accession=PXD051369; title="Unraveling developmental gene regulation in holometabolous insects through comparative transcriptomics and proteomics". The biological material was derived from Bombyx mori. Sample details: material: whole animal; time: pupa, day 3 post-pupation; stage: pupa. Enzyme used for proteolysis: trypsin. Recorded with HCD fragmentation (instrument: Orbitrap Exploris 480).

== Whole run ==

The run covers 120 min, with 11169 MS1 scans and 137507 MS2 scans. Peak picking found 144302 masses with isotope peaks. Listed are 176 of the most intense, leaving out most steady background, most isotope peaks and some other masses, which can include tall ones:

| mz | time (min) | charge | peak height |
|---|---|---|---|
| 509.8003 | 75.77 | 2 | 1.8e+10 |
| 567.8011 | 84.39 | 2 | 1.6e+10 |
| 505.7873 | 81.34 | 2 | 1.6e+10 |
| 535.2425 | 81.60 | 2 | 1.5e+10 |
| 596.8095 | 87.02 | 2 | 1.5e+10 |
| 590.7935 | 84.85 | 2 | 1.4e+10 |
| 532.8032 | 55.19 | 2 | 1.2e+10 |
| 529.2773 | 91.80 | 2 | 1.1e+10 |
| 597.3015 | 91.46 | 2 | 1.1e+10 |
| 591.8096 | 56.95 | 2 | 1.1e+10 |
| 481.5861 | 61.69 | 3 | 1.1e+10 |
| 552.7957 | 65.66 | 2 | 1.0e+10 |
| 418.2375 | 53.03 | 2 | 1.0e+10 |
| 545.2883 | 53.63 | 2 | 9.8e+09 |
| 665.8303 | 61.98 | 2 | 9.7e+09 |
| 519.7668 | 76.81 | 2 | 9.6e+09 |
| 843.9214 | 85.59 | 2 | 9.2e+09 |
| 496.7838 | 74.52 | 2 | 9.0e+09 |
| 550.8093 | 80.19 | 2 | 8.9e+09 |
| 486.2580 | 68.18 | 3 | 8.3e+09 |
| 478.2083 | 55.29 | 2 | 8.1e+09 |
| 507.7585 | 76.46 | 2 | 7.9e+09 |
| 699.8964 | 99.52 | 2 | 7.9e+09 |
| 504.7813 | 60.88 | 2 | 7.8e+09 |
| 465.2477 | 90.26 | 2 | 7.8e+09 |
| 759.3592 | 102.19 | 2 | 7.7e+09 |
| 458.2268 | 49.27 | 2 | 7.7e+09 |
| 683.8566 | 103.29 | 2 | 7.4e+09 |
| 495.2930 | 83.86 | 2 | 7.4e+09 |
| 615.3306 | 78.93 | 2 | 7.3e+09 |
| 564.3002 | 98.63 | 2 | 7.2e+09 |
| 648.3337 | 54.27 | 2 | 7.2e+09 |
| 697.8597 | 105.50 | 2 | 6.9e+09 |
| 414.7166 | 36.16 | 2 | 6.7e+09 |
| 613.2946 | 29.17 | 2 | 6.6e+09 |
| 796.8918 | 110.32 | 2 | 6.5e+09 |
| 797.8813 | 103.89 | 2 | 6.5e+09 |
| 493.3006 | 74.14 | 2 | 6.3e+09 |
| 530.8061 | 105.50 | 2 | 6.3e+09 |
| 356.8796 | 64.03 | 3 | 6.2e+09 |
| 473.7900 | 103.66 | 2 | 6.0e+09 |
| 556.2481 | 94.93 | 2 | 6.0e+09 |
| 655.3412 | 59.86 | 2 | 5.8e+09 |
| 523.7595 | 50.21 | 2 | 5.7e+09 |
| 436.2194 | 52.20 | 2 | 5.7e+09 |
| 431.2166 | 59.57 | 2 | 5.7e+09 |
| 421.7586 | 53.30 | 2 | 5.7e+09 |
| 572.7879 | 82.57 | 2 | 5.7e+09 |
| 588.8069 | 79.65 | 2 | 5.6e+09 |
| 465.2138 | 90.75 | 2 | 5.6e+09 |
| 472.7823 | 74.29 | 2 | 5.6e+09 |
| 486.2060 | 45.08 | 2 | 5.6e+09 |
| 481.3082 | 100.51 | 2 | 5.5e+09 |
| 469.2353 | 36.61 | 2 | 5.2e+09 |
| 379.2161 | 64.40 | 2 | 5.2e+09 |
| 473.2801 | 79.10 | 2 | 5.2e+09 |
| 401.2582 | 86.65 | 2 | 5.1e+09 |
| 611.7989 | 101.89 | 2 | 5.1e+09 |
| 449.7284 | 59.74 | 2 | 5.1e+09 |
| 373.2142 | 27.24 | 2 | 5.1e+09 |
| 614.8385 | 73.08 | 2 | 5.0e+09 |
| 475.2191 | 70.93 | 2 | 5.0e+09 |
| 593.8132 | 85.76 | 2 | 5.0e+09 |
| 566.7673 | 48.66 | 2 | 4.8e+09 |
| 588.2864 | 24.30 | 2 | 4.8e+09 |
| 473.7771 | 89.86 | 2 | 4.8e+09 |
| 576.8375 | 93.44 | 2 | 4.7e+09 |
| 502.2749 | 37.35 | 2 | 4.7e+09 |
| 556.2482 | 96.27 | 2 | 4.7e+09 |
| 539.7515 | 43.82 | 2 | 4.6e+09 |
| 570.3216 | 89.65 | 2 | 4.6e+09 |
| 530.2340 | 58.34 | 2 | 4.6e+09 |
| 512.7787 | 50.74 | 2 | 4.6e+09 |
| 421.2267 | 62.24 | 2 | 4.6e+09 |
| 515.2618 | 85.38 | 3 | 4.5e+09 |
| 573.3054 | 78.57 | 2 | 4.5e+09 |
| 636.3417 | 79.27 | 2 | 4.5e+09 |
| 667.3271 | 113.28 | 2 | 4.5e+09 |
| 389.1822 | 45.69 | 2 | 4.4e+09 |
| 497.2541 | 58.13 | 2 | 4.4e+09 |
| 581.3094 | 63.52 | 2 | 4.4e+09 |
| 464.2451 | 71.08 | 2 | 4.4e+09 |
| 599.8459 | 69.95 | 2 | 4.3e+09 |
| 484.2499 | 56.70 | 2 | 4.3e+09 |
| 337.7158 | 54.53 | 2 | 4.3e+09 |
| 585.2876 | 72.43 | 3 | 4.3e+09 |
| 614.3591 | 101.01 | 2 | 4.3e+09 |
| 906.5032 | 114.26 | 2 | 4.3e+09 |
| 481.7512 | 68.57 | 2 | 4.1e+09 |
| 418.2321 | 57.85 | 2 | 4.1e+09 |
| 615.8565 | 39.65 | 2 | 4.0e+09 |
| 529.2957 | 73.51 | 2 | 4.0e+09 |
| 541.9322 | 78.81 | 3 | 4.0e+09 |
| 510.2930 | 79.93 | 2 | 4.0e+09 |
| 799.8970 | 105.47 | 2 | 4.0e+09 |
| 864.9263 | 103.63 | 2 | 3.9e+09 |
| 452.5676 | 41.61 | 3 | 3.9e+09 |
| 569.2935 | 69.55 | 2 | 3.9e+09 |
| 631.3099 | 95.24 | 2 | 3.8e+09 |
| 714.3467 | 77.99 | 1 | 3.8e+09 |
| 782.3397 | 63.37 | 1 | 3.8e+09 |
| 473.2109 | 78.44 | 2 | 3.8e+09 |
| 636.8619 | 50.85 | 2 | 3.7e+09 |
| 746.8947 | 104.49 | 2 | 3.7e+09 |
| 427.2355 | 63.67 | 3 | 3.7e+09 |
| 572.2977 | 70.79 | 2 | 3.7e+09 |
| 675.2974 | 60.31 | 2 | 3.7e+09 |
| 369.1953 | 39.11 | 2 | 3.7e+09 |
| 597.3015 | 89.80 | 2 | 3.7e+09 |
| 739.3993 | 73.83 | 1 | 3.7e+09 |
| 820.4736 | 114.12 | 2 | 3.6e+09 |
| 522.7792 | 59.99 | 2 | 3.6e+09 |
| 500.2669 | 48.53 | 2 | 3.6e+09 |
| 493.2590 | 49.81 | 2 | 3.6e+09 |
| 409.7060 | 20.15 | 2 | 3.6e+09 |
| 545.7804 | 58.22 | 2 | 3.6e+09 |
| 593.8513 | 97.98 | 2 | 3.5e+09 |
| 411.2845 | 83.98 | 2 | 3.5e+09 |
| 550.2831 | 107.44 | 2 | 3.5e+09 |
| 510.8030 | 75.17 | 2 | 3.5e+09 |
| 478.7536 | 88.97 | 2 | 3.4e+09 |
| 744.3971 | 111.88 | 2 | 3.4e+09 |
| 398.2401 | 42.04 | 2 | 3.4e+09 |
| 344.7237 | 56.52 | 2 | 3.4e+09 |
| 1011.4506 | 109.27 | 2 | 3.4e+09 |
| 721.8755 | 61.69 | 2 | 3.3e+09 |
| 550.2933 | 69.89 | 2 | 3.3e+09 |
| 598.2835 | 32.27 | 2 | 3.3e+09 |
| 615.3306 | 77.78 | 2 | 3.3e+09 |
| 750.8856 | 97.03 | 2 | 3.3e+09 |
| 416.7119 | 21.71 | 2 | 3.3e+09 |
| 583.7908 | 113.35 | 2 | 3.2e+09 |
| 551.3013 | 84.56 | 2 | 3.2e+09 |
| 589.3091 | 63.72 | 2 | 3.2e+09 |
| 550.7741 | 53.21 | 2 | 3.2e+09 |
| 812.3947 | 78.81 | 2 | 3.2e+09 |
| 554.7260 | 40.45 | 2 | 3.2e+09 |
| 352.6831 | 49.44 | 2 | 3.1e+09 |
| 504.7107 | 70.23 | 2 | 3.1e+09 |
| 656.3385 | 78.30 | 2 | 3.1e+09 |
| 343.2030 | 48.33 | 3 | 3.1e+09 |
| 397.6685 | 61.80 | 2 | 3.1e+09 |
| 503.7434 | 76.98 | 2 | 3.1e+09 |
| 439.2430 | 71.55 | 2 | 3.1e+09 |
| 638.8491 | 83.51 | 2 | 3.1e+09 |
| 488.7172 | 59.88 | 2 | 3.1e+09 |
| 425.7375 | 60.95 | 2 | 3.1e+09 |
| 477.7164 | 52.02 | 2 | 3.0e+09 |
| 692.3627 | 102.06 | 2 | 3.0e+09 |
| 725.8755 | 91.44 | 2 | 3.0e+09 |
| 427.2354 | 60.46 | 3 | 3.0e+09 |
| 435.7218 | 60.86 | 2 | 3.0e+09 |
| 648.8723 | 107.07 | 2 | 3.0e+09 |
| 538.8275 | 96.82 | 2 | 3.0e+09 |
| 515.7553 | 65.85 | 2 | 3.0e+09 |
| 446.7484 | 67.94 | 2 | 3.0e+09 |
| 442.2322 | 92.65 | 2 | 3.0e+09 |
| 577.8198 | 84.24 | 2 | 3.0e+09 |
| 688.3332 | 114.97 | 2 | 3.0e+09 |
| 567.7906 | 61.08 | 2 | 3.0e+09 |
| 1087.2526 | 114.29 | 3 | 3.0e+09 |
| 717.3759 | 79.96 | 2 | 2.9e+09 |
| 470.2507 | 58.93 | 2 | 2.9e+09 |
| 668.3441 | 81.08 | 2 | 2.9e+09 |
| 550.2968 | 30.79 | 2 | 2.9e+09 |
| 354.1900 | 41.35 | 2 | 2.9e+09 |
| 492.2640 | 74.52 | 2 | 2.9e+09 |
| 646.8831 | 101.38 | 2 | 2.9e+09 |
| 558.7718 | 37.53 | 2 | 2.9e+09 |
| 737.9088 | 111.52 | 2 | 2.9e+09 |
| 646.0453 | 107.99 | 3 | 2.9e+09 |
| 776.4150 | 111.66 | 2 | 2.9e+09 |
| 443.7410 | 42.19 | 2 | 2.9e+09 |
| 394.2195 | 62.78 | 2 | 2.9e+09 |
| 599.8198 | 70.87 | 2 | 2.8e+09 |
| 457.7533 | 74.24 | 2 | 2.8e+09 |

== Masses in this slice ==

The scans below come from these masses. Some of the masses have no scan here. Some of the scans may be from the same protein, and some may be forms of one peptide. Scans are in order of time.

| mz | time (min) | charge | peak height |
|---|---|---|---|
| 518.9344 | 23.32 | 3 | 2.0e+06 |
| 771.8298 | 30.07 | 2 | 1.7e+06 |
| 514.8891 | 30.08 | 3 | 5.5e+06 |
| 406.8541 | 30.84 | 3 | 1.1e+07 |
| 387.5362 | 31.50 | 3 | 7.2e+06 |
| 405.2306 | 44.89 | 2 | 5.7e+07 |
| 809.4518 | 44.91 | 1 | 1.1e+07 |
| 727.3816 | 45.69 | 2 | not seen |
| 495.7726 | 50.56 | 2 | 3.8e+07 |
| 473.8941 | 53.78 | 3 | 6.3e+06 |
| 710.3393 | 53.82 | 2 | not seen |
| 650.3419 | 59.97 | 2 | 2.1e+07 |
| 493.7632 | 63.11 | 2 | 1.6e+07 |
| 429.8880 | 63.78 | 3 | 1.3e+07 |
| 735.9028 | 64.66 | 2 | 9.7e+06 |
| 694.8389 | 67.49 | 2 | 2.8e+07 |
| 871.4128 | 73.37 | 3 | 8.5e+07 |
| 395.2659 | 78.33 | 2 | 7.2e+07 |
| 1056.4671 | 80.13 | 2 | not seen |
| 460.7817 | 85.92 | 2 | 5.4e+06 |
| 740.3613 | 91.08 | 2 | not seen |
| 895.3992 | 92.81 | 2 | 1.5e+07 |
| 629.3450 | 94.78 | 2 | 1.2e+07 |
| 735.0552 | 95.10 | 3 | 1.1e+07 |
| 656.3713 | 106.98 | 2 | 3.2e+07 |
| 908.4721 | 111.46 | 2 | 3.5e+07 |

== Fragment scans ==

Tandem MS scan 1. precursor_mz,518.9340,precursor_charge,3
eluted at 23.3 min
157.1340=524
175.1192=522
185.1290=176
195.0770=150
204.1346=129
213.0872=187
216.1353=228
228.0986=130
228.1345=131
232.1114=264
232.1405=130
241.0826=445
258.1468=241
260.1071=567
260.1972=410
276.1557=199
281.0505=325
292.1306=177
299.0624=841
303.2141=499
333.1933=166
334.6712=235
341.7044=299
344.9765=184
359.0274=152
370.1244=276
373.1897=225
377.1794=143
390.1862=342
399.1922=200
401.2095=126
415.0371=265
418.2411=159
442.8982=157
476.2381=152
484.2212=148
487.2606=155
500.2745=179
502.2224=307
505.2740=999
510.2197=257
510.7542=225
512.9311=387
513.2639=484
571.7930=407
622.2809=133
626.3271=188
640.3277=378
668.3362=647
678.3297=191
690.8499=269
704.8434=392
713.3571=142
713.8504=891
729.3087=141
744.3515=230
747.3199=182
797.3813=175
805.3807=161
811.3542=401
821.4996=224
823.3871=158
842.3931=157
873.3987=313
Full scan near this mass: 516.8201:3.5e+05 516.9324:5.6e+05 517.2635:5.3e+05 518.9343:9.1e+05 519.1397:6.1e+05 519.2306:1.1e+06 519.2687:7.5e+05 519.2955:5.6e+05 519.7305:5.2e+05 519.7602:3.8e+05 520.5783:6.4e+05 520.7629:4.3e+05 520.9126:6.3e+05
Rank 1: LDRETEELRHEK
Reliability: 90%
Alternative assignments: nothing close
Source protein: Multiprotein bridging factor 1 (692355, O17504)
Assigned peaks:
276.1557  y2
341.7044  y5^2+
442.8982  y10^3+
744.3515  b6
873.3987  b7
571.7930  b9^2+
640.3277  b10^2+
704.8434  b11^2+
258.1468  y2-H2O
333.1933  y5-NH3^2+
512.9311  precursor-H2O^3+
513.2639  precursor-NH3^3+

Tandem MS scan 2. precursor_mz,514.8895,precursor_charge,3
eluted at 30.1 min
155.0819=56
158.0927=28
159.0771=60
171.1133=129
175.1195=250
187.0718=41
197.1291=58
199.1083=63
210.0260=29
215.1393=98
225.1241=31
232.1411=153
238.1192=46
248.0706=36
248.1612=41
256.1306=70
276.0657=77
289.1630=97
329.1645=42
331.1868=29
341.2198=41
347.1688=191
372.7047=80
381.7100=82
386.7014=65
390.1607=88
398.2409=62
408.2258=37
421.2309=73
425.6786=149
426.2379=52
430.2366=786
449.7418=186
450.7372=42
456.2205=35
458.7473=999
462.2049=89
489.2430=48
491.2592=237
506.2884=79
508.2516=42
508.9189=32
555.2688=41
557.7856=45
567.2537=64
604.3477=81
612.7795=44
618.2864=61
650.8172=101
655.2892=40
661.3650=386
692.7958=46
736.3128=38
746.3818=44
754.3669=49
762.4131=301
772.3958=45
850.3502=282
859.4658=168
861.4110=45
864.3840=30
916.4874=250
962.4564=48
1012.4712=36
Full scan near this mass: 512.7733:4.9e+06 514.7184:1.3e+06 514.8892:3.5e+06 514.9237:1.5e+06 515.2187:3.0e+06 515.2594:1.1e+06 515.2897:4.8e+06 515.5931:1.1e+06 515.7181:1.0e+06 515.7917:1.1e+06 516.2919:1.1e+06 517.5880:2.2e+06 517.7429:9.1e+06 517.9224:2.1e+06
Rank 1: ASC(+57.02)DFTDKEANER
Reliability: 90%
Alternative assignments: nothing close
Source protein: Tetraspanin (101735959, A0A8R2AGB1)
Assigned peaks:
175.1195  y1
489.2430  y4
618.2864  y5
746.3818  y6
861.4110  y7
962.4564  y8
555.2688  y9^2+
612.7795  y10^2+
692.7958  y11^2+
736.3128  y12^2+
159.0771  b2
158.0927  y1-NH3

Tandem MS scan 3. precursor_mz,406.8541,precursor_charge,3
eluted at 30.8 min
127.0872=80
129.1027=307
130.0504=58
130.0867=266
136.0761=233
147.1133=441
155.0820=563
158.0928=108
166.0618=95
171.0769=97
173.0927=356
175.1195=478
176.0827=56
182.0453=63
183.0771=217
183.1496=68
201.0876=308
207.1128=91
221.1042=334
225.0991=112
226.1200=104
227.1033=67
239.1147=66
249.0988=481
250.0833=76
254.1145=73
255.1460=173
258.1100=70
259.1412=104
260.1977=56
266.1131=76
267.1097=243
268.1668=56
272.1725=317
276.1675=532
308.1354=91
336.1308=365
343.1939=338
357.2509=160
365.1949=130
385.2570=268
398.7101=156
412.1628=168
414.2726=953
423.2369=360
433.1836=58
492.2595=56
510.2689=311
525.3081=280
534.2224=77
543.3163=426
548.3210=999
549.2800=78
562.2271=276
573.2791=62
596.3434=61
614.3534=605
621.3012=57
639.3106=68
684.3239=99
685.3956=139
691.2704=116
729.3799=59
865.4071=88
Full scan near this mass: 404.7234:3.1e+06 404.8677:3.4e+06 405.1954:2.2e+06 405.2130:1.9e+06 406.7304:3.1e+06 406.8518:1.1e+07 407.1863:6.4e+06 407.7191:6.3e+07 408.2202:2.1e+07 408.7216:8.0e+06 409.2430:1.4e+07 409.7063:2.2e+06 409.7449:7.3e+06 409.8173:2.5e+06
Rank 1: ESHPEESFTR
Reliability: 80%
Alternative assignments: EHSPEESFTR [5%]
Two adjacent residues could be the other way round.
Source protein: Calcium-transporting ATPase (A0A8R2MAT0), if the peptide is right
Assigned peaks for the first candidate:
175.1195  y1
276.1675  y2
423.2369  y3
510.2689  y4
639.3106  y5
865.4071  y7
158.0928  y1-NH3
259.1412  y2-NH3
492.2595  y4-H2O
621.3012  y5-H2O
336.1308  b3-H2O
433.1836  b4-H2O
562.2271  b5-H2O
691.2704  b6-H2O
Likely also present: EAAEGPLK (2+, m/z 407.72): y1 147.1133, b2 201.0876, y2 260.1977, y3 357.2509, y4 414.2726, y5 543.3163, y6 614.3534

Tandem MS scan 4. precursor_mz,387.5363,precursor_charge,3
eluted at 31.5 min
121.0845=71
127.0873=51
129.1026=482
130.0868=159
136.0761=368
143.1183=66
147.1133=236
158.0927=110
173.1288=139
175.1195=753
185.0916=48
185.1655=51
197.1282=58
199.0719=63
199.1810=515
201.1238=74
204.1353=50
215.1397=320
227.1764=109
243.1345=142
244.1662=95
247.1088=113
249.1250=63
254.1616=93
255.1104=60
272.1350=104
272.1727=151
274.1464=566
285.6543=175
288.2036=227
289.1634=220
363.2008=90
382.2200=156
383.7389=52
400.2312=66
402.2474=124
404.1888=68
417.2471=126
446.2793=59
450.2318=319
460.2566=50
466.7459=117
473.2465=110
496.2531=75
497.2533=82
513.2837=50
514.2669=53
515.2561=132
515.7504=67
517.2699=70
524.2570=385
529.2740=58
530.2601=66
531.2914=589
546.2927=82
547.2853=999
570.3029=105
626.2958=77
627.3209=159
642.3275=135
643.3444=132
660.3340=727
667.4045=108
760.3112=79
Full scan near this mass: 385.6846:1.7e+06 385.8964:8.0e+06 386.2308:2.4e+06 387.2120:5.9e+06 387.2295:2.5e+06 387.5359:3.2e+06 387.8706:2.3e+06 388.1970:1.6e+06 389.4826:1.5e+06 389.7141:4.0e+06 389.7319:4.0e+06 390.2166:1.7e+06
Rank 1: LDRETEELR
Reliability: 99%
Alternative assignments: nothing close
Source protein: Multiprotein bridging factor 1 (692355, O17504)
Assigned peaks:
175.1195  y1
288.2036  y2
417.2471  y3
546.2927  y4
466.7459  y7^2+
524.2570  y8^2+
514.2669  b4
158.0927  y1-NH3
515.2561  y8-H2O^2+
515.7504  y8-NH3^2+
496.2531  b4-H2O
249.1250  b4-NH3^2+
201.1238  a2

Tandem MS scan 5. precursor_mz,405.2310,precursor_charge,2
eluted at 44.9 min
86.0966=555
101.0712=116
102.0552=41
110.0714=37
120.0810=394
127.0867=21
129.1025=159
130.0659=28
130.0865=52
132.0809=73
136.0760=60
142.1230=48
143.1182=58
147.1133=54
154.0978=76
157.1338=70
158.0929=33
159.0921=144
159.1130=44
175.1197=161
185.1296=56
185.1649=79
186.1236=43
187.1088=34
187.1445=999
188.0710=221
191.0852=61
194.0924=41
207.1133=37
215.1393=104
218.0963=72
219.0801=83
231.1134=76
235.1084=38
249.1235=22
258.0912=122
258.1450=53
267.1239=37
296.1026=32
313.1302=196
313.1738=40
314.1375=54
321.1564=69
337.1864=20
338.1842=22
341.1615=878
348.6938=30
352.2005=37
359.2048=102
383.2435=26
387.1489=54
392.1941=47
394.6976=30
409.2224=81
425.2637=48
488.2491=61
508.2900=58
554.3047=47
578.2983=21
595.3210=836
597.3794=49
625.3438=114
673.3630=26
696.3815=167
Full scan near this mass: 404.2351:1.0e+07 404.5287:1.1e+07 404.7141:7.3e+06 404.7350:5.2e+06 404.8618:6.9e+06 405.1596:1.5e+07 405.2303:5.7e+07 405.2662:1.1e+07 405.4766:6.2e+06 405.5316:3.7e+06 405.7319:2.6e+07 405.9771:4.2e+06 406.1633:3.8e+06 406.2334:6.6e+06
Rank 1: TISVAYR
Reliability: 99%
Alternative assignments: nothing close
Source protein: Calcium-transporting ATPase (A0A8R2MAT0)
Assigned peaks:
175.1197  y1
338.1842  y2
409.2224  y3
508.2900  y4
595.3210  y5
215.1393  b2
158.0929  y1-NH3
321.1564  y2-NH3
392.1941  y3-NH3
578.2983  y5-NH3
187.1445  a2
159.1130  SV-CO internal
187.1088  SV internal
207.1133  AY-CO internal
235.1084  AY internal
258.1450  SVA internal
86.0966  imm(L/I)
136.0760  imm(Y)

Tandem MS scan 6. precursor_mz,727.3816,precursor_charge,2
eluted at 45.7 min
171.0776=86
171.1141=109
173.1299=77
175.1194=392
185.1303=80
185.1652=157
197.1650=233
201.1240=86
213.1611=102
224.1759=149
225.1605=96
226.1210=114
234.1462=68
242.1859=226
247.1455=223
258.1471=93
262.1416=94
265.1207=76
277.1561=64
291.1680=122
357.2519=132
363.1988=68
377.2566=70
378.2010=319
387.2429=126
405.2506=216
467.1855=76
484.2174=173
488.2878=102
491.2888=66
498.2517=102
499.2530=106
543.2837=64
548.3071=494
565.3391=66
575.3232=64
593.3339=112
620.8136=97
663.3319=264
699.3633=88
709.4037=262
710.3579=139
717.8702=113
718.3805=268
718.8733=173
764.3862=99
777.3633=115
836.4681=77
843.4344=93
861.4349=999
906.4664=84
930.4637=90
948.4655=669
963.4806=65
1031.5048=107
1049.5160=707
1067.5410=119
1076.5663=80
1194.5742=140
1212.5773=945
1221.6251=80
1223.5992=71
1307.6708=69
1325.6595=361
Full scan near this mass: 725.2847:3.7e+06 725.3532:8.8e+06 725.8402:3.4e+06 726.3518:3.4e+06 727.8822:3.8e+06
Rank 1: KLYTSPTDGLSGSK
Reliability: 99%
Alternative assignments: nothing close
Source protein: Calcium-transporting ATPase (A0A8R2MAT0)
Assigned peaks:
234.1462  y2
291.1680  y3
378.2010  y4
491.2888  y5
548.3071  y6
663.3319  y7
764.3862  y8
861.4349  y9
948.4655  y10
1049.5160  y11
1212.5773  y12
1325.6595  y13
242.1859  b2
405.2506  b3
593.3339  b5
906.4664  b8
963.4806  b9
1076.5663  b10
1307.6708  b13
843.4344  y9-H2O
930.4637  y10-H2O
1031.5048  y11-H2O
1194.5742  y12-H2O
224.1759  b2-H2O
225.1605  b2-NH3
387.2429  b3-H2O
488.2878  b4-H2O
575.3232  b5-H2O
377.2566  a3
565.3391  a5
718.3805  precursor-H2O^2+
718.8733  precursor-NH3^2+
171.1141  GL internal
173.1299  LS-CO internal
201.1240  LS internal
258.1471  GLS internal
265.1207  YT internal
277.1561  LY internal

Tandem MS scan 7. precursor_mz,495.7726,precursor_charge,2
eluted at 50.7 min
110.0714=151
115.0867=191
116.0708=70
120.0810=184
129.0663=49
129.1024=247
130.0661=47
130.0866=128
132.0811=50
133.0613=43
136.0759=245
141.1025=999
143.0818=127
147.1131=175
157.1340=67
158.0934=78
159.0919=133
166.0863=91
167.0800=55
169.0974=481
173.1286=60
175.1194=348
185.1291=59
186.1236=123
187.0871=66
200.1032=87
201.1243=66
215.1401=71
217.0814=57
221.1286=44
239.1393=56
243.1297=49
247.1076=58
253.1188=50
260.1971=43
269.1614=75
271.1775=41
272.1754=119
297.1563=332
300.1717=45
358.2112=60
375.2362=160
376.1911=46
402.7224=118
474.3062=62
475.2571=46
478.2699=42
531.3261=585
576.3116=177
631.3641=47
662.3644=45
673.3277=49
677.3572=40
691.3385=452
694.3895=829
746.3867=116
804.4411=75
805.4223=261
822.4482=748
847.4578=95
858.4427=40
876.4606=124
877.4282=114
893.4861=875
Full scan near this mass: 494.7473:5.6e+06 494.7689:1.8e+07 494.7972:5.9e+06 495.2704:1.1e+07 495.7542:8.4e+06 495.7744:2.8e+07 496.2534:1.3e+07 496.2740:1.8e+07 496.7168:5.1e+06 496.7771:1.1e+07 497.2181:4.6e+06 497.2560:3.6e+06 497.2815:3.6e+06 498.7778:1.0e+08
Rank 1: PAQYGVSLR
Reliability: 99%
Alternative assignments: nothing close
Source protein: Calcium-transporting ATPase (A0A8R2MAT0)
Assigned peaks:
175.1194  y1
375.2362  y3
474.3062  y4
531.3261  y5
694.3895  y6
822.4482  y7
893.4861  y8
169.0974  b2
297.1563  b3
158.0934  y1-NH3
271.1775  y2-NH3
358.2112  y3-NH3
677.3572  y6-NH3
804.4411  y7-H2O
805.4223  y7-NH3
402.7224  y7-H2O^2+
876.4606  y8-NH3
141.1025  a2
269.1614  a3
173.1286  SL-CO internal
200.1032  AQ internal
201.1243  SL internal
136.0759  imm(Y)

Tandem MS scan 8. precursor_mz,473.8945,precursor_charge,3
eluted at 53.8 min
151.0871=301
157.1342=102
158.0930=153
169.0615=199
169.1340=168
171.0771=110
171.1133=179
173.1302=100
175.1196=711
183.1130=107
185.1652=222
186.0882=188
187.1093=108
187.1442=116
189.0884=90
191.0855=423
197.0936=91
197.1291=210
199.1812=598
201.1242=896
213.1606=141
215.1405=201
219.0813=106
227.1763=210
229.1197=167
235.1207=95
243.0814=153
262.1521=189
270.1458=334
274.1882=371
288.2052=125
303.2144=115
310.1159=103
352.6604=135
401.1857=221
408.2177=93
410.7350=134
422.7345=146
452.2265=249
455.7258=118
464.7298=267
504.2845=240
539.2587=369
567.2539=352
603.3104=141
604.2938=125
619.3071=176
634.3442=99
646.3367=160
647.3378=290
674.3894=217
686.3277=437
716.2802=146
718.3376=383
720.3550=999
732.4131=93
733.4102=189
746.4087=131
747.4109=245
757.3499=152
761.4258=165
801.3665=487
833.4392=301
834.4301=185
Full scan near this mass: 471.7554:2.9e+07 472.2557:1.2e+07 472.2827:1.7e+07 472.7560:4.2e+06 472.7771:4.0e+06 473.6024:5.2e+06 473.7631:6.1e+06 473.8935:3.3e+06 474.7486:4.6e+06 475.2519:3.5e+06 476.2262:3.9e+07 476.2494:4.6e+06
Rank 1: SMSTVIPHN(+0.98)GGYR
Reliability: 99%
Alternative assignments: nothing close
Source protein: Calcium-transporting ATPase (A0A8R2MAT0)
Assigned peaks:
175.1196  y1
452.2265  y4
567.2539  y5
352.6604  y6^2+
801.3665  y7
401.1857  y7^2+
219.0813  b2
158.0930  y1-NH3
191.0855  a2
310.1159  HN(+0.98)G internal

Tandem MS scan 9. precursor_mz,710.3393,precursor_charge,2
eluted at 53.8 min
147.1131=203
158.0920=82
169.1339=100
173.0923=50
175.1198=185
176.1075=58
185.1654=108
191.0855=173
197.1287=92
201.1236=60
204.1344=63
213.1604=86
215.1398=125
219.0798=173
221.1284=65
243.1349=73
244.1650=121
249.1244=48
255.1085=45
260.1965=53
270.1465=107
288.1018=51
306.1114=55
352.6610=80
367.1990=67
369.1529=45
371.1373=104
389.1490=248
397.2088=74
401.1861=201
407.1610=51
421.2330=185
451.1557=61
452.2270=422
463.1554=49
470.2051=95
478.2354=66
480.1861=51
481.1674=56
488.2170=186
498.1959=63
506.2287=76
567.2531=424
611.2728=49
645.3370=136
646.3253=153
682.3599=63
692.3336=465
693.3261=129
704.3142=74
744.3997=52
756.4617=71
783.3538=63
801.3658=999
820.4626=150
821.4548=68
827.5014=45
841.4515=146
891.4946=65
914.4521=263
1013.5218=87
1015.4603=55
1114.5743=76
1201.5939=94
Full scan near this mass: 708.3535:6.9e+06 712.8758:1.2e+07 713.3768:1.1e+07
The same neutral mass as scan 8, in a different charge state and at about the same time. Recurring here: that scan's b2, y1, y4, y5, y6^2+, y7 and y7^2+.
Rank 1: SMSTVIPHN(+0.98)GGYR
Reliability: 99%
Alternative assignments: nothing close
Source protein: Calcium-transporting ATPase (A0A8R2MAT0)
Assigned peaks:
175.1198  y1
452.2270  y4
567.2531  y5
704.3142  y6
352.6610  y6^2+
801.3658  y7
401.1861  y7^2+
914.4521  y8
1013.5218  y9
1114.5743  y10
1201.5939  y11
219.0798  b2
306.1114  b3
407.1610  b4
506.2287  b5
158.0920  y1-NH3
288.1018  b3-H2O
389.1490  b4-H2O
488.2170  b5-H2O
191.0855  a2
478.2354  a5
185.1654  VI-CO internal
201.1236  TV internal
213.1604  VI internal

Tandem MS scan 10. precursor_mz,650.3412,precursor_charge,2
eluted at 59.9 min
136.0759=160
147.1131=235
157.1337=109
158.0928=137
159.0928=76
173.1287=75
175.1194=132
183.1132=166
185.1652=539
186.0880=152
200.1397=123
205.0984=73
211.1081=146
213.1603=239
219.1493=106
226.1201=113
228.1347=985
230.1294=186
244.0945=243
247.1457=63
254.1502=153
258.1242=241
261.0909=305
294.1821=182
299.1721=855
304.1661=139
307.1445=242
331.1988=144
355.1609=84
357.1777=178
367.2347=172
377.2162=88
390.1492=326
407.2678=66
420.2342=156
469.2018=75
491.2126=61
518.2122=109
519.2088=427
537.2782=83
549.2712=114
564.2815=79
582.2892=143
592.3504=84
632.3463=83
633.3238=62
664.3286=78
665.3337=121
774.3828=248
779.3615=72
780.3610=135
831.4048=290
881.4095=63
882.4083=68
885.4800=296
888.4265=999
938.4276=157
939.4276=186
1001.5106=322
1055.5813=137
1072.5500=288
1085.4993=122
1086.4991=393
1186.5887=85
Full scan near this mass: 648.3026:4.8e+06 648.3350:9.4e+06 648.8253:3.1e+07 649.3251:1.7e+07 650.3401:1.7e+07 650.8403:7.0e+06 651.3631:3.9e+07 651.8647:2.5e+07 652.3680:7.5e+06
Rank 1: INALGGPQELC(+57.02)K
Reliability: 99%
Alternative assignments: nothing close
Source protein: Calcium-transporting ATPase (A0A8R2MAT0)
Assigned peaks:
147.1131  y1
307.1445  y2
549.2712  y4
774.3828  y6
831.4048  y7
888.4265  y8
1001.5106  y9
1072.5500  y10
1186.5887  y11
228.1347  b2
299.1721  b3
211.1081  b2-NH3
200.1397  a2
355.1609  PQE internal

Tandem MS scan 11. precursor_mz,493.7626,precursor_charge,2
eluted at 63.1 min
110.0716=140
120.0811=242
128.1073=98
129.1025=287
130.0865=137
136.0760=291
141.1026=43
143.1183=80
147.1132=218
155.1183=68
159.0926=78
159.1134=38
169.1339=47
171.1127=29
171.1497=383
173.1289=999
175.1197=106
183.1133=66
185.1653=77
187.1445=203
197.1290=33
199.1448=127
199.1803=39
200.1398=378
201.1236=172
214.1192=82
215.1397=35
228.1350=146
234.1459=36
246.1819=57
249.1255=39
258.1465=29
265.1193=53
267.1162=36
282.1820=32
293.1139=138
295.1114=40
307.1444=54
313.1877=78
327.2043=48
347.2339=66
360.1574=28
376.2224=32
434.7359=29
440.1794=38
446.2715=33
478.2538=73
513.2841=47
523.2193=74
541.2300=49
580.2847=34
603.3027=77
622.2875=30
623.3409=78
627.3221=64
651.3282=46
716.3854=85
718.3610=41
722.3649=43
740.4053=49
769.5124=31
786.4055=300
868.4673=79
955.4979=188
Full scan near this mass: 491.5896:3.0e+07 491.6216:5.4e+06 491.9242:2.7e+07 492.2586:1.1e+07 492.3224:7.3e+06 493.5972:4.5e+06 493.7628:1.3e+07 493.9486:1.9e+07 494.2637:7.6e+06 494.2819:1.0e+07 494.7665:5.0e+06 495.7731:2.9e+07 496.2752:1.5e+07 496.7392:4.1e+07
Rank 1: TVYEFTVK
Reliability: 85%
Alternative assignments: something else [15%]
Source protein: Glutathione peroxidase (jheh-lp3, C6KWM7)
Assigned peaks:
147.1132  y1
246.1819  y2
347.2339  y3
623.3409  y5
786.4055  y6
201.1236  b2
129.1025  y1-H2O
130.0865  y1-NH3
183.1133  b2-H2O
622.2875  b5-H2O
173.1289  a2
440.1794  YEF internal
541.2300  YEFT internal
120.0811  imm(F)
136.0760  imm(Y)

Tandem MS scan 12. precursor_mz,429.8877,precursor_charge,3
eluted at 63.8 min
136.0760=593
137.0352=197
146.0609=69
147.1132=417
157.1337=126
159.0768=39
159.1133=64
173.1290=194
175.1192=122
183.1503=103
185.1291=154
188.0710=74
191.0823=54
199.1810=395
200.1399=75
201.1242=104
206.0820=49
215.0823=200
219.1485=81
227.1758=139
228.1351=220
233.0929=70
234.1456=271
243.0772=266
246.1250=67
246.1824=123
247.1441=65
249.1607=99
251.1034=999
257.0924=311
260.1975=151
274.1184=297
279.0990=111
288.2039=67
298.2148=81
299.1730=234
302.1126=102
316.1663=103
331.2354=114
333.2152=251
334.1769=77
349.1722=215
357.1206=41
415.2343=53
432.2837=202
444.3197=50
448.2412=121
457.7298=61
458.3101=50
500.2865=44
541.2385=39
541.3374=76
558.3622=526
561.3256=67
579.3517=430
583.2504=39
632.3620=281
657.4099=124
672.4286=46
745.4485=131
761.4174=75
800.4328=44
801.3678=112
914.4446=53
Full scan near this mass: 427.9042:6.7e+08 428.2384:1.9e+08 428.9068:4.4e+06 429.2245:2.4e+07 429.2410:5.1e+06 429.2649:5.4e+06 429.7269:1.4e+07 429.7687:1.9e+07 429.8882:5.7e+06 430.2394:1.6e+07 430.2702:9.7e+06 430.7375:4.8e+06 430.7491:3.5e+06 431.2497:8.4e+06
Rank 1: LYPLSEHWSR
Reliability: 55%
Alternative assignments: something else [45%]
Source protein: Glutathione peroxidase (jheh-lp3, C6KWM7), if the peptide is right
Assigned peaks:
175.1192  y1
801.3678  y6
914.4446  y7
457.7298  y7^2+
249.1607  a2
136.0760  imm(Y)

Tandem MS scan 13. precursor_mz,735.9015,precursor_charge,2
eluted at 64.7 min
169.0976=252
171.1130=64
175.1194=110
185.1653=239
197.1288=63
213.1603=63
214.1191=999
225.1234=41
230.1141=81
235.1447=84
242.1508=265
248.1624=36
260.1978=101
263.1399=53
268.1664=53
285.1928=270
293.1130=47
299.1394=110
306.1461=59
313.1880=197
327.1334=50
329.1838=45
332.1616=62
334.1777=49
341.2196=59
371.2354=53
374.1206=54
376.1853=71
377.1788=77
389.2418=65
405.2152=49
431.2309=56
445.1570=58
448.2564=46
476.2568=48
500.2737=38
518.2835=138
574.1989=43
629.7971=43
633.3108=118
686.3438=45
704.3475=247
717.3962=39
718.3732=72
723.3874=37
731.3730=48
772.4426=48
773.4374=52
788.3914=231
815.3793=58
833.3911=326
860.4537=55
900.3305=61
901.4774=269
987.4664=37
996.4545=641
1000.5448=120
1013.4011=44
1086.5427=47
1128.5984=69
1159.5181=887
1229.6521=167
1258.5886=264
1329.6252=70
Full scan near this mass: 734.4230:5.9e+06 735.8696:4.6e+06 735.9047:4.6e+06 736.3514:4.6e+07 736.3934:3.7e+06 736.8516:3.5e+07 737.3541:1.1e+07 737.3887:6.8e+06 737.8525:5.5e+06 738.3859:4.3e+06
Rank 1: LQTQVIGGELQER
Reliability: 99%
Alternative assignments: nothing close
Source protein: Calcium-transporting ATPase (A0A8R2MAT0)
Assigned peaks:
175.1194  y1
731.3730  y6
788.3914  y7
901.4774  y8
1000.5448  y9
1128.5984  y10
1229.6521  y11
242.1508  b2
225.1234  b2-NH3
Likely also present: AAAVYYEADEELK (2+, m/z 736.35): b3 214.1191, y2 260.1978, b4 313.1880, y3 389.2418, y4 518.2835, y5 633.3108, y6 704.3475, y7 833.3911, y8 996.4545, y9 1159.5181, y10 1258.5886, y11 1329.6252

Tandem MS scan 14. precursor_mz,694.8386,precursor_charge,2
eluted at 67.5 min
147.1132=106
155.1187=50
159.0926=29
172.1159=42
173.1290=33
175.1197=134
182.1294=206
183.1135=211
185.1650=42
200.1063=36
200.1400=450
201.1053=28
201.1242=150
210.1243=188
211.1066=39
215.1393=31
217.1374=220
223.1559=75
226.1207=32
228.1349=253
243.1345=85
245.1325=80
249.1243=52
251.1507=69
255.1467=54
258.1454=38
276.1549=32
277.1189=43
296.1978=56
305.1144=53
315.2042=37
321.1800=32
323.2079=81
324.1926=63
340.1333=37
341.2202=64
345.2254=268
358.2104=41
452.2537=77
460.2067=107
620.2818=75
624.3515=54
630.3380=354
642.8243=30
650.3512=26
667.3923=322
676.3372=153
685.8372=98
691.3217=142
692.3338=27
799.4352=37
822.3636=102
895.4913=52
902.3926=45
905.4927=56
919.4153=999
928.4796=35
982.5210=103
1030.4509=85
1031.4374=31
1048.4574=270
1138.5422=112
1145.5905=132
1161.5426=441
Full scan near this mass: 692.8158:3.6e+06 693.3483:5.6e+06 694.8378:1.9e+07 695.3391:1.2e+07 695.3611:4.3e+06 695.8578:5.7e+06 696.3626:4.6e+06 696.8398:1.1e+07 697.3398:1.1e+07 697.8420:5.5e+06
Rank 1: QVIEPMAC(+57.02)DGLR
Reliability: 99%
Alternative assignments: nothing close
Source protein: Calcium-transporting ATPase (A0A8R2MAT0)
Assigned peaks:
175.1197  y1
345.2254  y3
620.2818  y5
691.3217  y6
822.3636  y7
919.4153  y8
460.2067  y8^2+
1048.4574  y9
1161.5426  y10
228.1349  b2
341.2202  b3
902.3926  y8-NH3
1030.4509  y9-H2O
1031.4374  y9-NH3
210.1243  b2-H2O
211.1066  b2-NH3
323.2079  b3-H2O
324.1926  b3-NH3
452.2537  b4-H2O
200.1400  a2
685.8372  precursor-H2O^2+
215.1393  IE-CO internal
243.1345  IE internal

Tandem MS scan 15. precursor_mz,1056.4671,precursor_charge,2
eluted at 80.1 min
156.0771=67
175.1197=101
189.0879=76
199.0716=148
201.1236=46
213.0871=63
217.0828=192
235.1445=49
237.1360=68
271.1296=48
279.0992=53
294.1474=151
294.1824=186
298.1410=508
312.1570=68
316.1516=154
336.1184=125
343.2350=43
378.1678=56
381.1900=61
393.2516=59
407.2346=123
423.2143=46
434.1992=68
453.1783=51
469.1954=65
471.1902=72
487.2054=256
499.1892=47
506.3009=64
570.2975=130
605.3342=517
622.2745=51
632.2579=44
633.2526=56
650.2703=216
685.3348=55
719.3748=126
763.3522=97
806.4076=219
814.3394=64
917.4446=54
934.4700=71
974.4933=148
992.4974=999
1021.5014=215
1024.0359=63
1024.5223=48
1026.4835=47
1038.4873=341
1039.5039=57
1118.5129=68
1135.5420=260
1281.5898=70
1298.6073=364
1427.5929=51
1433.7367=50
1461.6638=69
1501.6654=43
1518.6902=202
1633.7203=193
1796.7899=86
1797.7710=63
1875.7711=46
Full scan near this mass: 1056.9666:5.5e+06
Rank 1: DTVYDGYYNSQSNPDVFK
Reliability: 99%
Alternative assignments: nothing close
Source protein: Tetraspanin (101735959, A0A8R2AGB1)
Assigned peaks:
294.1824  y2
393.2516  y3
605.3342  y5
719.3748  y6
806.4076  y7
934.4700  y8
1021.5014  y9
1135.5420  y10
1298.6073  y11
1461.6638  y12
1518.6902  y13
1633.7203  y14
1796.7899  y15
217.0828  b2
316.1516  b3
917.4446  y8-NH3
1118.5129  y10-NH3
1281.5898  y11-NH3
1501.6654  y13-NH3
199.0716  b2-H2O
298.1410  b3-H2O
633.2526  b6-H2O
189.0879  a2
201.1236  TV internal
213.0871  PD internal
279.0992  YD internal
312.1570  PDV internal
336.1184  YDG internal
378.1678  VYD internal

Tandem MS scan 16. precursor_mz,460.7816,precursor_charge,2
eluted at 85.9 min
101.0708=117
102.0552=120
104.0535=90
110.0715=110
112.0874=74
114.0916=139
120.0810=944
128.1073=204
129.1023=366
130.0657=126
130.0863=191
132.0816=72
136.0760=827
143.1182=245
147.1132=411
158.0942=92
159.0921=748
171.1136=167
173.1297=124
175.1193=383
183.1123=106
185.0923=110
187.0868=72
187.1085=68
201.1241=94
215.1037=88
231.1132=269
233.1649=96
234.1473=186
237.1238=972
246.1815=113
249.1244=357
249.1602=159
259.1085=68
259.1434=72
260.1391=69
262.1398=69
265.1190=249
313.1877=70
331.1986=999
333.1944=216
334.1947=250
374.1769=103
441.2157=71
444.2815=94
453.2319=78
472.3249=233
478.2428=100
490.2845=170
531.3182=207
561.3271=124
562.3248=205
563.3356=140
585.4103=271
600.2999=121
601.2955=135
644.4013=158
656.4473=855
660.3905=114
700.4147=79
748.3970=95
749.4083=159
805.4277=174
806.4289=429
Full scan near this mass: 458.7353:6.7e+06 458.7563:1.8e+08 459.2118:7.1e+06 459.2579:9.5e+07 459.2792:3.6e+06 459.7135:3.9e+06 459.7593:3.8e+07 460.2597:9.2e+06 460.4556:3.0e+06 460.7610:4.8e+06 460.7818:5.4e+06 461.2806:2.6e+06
Rank 1: TYALALLR
Reliability: 98%
Alternative assignments: nothing close
Source protein: SWIM-type domain-containing protein (A0A8R1WKC7)
Assigned peaks:
175.1193  y1
472.3249  y4
585.4103  y5
656.4473  y6
265.1190  b2
158.0942  y1-NH3
237.1238  a2
112.0874  imm(R-NH3)
136.0760  imm(Y)

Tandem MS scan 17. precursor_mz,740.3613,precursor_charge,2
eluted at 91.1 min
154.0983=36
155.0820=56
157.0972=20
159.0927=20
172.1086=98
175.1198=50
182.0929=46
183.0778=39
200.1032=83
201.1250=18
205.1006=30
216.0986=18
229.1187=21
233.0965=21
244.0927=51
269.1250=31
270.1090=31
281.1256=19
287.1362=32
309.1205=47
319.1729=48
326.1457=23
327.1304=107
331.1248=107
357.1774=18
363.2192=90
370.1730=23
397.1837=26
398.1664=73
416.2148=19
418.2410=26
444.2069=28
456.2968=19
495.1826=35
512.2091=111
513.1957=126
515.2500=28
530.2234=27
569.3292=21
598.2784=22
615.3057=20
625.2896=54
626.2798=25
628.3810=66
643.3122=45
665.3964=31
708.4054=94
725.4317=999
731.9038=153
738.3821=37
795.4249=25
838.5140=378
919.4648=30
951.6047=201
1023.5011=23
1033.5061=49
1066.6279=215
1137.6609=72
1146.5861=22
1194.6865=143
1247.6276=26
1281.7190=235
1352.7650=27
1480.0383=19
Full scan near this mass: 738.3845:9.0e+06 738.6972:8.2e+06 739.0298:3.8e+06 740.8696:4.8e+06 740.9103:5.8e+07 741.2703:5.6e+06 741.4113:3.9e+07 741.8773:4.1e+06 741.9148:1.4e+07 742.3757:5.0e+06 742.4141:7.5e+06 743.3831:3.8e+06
Rank 1: TMTLGDEFEPALR
Reliability: 55%
Alternative assignments: something else [45%]
Source protein: non-specific serine/threonine protein kinase (A0A8R2ALS8), if the peptide is right
Assigned peaks:
175.1198  y1
456.2968  y4
1033.5061  y9
1146.5861  y10
1247.6276  y11
233.0965  b2
205.1006  a2

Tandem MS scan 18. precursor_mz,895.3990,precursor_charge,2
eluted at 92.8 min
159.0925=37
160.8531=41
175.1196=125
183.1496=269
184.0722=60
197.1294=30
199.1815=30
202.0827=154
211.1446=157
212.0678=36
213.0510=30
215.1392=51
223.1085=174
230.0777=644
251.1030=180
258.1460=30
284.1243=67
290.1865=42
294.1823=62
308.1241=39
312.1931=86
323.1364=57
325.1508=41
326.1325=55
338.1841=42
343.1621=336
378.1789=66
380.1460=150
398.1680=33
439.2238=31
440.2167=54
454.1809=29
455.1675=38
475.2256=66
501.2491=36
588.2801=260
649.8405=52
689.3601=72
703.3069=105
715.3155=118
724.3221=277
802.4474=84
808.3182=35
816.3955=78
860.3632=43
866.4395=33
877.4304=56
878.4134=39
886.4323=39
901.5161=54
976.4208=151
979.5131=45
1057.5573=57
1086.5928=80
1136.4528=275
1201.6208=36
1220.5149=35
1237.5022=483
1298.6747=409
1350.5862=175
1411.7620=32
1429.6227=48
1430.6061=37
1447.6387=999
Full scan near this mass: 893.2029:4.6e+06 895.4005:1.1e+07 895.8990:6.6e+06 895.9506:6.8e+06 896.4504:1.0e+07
Rank 1: NDLPLTC(+57.02)C(+57.02)LDSYYR
Reliability: 99%
Alternative assignments: nothing close
Source protein: Tetraspanin (101735959, A0A8R2AGB1)
Assigned peaks:
175.1196  y1
338.1841  y2
501.2491  y3
588.2801  y4
703.3069  y5
816.3955  y6
976.4208  y7
1136.4528  y8
1237.5022  y9
1350.5862  y10
1447.6387  y11
724.3221  y11^2+
230.0777  b2
343.1621  b3
440.2167  b4
1429.6227  y11-H2O
1430.6061  y11-NH3
715.3155  y11-H2O^2+
212.0678  b2-H2O
213.0510  b2-NH3
325.1508  b3-H2O
326.1325  b3-NH3
202.0827  a2
183.1496  LP-CO internal
197.1294  LT-H2O internal
211.1446  LP internal
215.1392  LT internal
223.1085  SY-CO internal
251.1030  SY internal
294.1823  PLT-H2O internal
312.1931  PLT internal

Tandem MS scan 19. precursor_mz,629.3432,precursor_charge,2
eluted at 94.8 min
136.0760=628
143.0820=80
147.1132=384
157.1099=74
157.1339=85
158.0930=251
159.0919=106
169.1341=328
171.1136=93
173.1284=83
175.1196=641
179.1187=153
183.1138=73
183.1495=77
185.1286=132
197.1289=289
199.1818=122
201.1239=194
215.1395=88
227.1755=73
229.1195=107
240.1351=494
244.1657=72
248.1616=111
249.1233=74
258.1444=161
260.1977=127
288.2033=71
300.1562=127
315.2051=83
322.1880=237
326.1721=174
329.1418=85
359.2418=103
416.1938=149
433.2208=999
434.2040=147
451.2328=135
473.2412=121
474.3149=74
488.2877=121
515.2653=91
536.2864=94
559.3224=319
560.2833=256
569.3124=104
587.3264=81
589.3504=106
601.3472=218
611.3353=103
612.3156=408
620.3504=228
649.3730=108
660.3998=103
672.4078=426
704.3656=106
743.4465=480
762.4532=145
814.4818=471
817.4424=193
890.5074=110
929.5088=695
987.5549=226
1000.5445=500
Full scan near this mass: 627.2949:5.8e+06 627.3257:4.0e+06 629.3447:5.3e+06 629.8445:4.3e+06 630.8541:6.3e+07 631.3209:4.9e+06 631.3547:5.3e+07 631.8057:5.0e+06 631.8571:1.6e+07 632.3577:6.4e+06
Rank 1: GSLADAALAEALR
Reliability: 99%
Alternative assignments: nothing close
Source protein: Calcium-transporting ATPase (A0A8R2MAT0)
Assigned peaks:
175.1196  y1
288.2033  y2
359.2418  y3
488.2877  y4
559.3224  y5
672.4078  y6
743.4465  y7
814.4818  y8
929.5088  y9
1000.5445  y10
258.1444  b3
157.1099  y1-H2O
158.0930  y1-NH3
240.1351  b3-H2O
300.1562  LAD internal

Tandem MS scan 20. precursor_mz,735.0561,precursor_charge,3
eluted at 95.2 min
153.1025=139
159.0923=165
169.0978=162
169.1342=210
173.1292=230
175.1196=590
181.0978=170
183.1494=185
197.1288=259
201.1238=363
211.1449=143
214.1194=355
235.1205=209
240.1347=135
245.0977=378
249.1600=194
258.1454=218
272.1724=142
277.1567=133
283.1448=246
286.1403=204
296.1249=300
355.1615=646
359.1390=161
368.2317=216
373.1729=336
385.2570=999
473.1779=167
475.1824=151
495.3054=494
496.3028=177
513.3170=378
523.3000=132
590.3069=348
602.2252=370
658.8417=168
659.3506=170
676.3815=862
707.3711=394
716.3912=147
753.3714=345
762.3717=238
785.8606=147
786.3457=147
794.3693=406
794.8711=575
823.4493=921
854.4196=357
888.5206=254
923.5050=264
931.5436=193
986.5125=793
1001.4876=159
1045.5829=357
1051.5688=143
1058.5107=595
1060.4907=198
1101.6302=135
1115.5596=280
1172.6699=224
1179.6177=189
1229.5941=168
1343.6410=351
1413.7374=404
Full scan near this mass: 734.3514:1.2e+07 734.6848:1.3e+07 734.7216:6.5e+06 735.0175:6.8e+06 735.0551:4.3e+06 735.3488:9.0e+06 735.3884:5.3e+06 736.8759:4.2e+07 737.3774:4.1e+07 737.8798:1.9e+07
Rank 1: RPLQPPLENVGFTYGFNPR via the M+1 peak
Reliability: 99%
Alternative assignments: nothing close
Source protein: Glutathione peroxidase (jheh-lp3, C6KWM7)
Assigned peaks:
175.1196  y1
272.1724  y2
590.3069  y5
753.3714  y6
854.4196  y7
1001.4876  y8
1058.5107  y9
495.3054  b4
931.5436  b8
1045.5829  b9
523.3000  b9^2+
716.3912  b13-H2O^2+

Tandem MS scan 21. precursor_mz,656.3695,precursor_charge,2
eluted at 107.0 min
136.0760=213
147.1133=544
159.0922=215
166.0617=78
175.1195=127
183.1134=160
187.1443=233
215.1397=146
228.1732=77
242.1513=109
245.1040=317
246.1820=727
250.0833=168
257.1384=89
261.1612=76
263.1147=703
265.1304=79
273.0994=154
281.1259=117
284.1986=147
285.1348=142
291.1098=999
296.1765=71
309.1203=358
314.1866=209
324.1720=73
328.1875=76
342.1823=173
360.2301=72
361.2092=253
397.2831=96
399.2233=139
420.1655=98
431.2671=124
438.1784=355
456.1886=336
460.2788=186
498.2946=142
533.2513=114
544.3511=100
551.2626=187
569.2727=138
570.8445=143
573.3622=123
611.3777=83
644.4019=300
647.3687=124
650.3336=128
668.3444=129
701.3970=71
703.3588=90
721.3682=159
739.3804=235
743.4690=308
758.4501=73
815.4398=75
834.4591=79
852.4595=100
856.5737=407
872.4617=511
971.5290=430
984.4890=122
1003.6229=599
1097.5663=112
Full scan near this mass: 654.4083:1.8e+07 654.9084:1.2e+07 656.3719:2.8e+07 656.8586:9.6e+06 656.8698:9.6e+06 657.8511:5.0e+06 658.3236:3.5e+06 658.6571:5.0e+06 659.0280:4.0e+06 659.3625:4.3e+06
Rank 1: no peptide assigned

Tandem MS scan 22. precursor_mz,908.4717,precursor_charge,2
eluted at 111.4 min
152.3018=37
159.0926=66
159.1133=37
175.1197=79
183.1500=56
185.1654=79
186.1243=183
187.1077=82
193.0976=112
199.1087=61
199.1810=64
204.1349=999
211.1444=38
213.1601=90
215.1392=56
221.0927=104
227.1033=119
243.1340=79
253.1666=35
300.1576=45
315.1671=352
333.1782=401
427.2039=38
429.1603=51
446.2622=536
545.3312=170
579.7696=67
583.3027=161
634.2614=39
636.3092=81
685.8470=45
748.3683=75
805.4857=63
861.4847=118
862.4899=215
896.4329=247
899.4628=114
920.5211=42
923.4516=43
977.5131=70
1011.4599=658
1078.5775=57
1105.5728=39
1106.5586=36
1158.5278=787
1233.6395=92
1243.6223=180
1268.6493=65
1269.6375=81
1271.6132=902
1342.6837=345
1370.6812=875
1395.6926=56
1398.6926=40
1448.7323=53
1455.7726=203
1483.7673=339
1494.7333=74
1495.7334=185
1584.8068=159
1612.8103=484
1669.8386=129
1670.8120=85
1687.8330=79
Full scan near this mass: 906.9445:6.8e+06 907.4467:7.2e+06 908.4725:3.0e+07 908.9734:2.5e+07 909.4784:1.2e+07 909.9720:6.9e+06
Rank 1: C(+39.99)GILRPTDDFLVLEGK
Reliability: 70%
Alternative assignments: something else [30%]
Source protein: Calcium-transporting ATPase (A0A8R2MAT0), if the peptide is right
Assigned peaks:
204.1349  y2
333.1782  y3
446.2622  y4
545.3312  y5
805.4857  y7
1233.6395  y11
427.2039  b4
583.3027  b5
896.4329  b8
1011.4599  b9
1158.5278  b10
579.7696  b10^2+
1271.6132  b11
636.3092  b11^2+
1370.6812  b12
685.8470  b12^2+
1483.7673  b13
1612.8103  b14
1669.8386  b15
186.1243  y2-H2O
187.1077  y2-NH3
315.1671  y3-H2O
1243.6223  a11
1342.6837  a12
1455.7726  a13
1584.8068  a14
899.4628  precursor-H2O^2+
185.1654  LV-CO internal
199.1087  PT internal
213.1601  LV internal
215.1392  LE-CO internal
243.1340  LE internal
300.1576  LEG internal
429.1603  PTDD internal

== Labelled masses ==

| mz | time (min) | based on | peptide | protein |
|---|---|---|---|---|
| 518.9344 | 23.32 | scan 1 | LDRETEELRHEK | Multiprotein bridging factor 1 (O17504) |
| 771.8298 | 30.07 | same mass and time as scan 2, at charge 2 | ASC(+57.02)DFTDKEANER | Tetraspanin (A0A8R2AGB1) |
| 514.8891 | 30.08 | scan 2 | ASC(+57.02)DFTDKEANER | Tetraspanin (A0A8R2AGB1) |
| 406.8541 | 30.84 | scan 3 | ESHPEESFTR (uncertain) | Calcium-transporting ATPase (A0A8R2MAT0), if the peptide is right |
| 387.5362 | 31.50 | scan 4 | LDRETEELR | Multiprotein bridging factor 1 (O17504) |
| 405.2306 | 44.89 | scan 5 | TISVAYR | Calcium-transporting ATPase (A0A8R2MAT0) |
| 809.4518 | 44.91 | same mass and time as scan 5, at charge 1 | TISVAYR | Calcium-transporting ATPase (A0A8R2MAT0) |
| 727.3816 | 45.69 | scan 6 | KLYTSPTDGLSGSK | Calcium-transporting ATPase (A0A8R2MAT0) |
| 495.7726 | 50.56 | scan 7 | PAQYGVSLR | Calcium-transporting ATPase (A0A8R2MAT0) |
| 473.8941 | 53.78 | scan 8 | SMSTVIPHN(+0.98)GGYR | Calcium-transporting ATPase (A0A8R2MAT0) |
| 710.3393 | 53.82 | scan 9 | SMSTVIPHN(+0.98)GGYR | Calcium-transporting ATPase (A0A8R2MAT0) |
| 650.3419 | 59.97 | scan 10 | INALGGPQELC(+57.02)K | Calcium-transporting ATPase (A0A8R2MAT0) |
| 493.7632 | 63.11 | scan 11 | TVYEFTVK | jheh-lp3 |
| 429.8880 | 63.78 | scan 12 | LYPLSEHWSR (uncertain) | jheh-lp3, if the peptide is right |
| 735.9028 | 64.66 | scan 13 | LQTQVIGGELQER | Calcium-transporting ATPase (A0A8R2MAT0) |
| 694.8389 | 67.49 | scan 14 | QVIEPMAC(+57.02)DGLR | Calcium-transporting ATPase (A0A8R2MAT0) |
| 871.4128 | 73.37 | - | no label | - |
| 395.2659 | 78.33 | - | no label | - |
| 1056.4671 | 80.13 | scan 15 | DTVYDGYYNSQSNPDVFK | Tetraspanin (A0A8R2AGB1) |
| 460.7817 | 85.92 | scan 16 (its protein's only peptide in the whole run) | TYALALLR | SWIM-type domain-containing protein (A0A8R1WKC7) (rests on one peptide) |
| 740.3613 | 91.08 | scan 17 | TMTLGDEFEPALR (uncertain) | non-specific serine/threonine protein kinase (A0A8R2ALS8), if the peptide is right |
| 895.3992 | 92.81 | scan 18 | NDLPLTC(+57.02)C(+57.02)LDSYYR | Tetraspanin (A0A8R2AGB1) |
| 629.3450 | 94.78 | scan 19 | GSLADAALAEALR | Calcium-transporting ATPase (A0A8R2MAT0) |
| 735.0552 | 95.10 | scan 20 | RPLQPPLENVGFTYGFNPR via the M+1 peak | jheh-lp3 |
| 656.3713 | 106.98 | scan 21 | no label | - |
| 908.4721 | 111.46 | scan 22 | C(+39.99)GILRPTDDFLVLEGK (uncertain) | Calcium-transporting ATPase (A0A8R2MAT0), if the peptide is right |

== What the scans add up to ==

- Scans 1 and 4: 2 peptides of Multiprotein bridging factor 1 (692355, O17504). These scans cover residues 59-70 of its 146 residues.
- Scans 2, 15 and 18: 3 peptides of Tetraspanin (101735959, A0A8R2AGB1). These scans cover residues 126-143 and 168-194 of its 254 residues.
- Scans 5, 6, 7, 8, 9, 10, 13, 14 and 19: 8 peptides of Calcium-transporting ATPase (A0A8R2MAT0). These scans cover residues 8-16, 33-58, 562-574, 612-630, 1095-1107 and 1136-1148 of its 1189 residues. Scans 3 and 22 may belong here too.
- Scans 11 and 20: 2 peptides of Glutathione peroxidase (jheh-lp3, C6KWM7). These scans cover residues 82-100 and 482-489 of its 637 residues. Scan 12 may belong here too.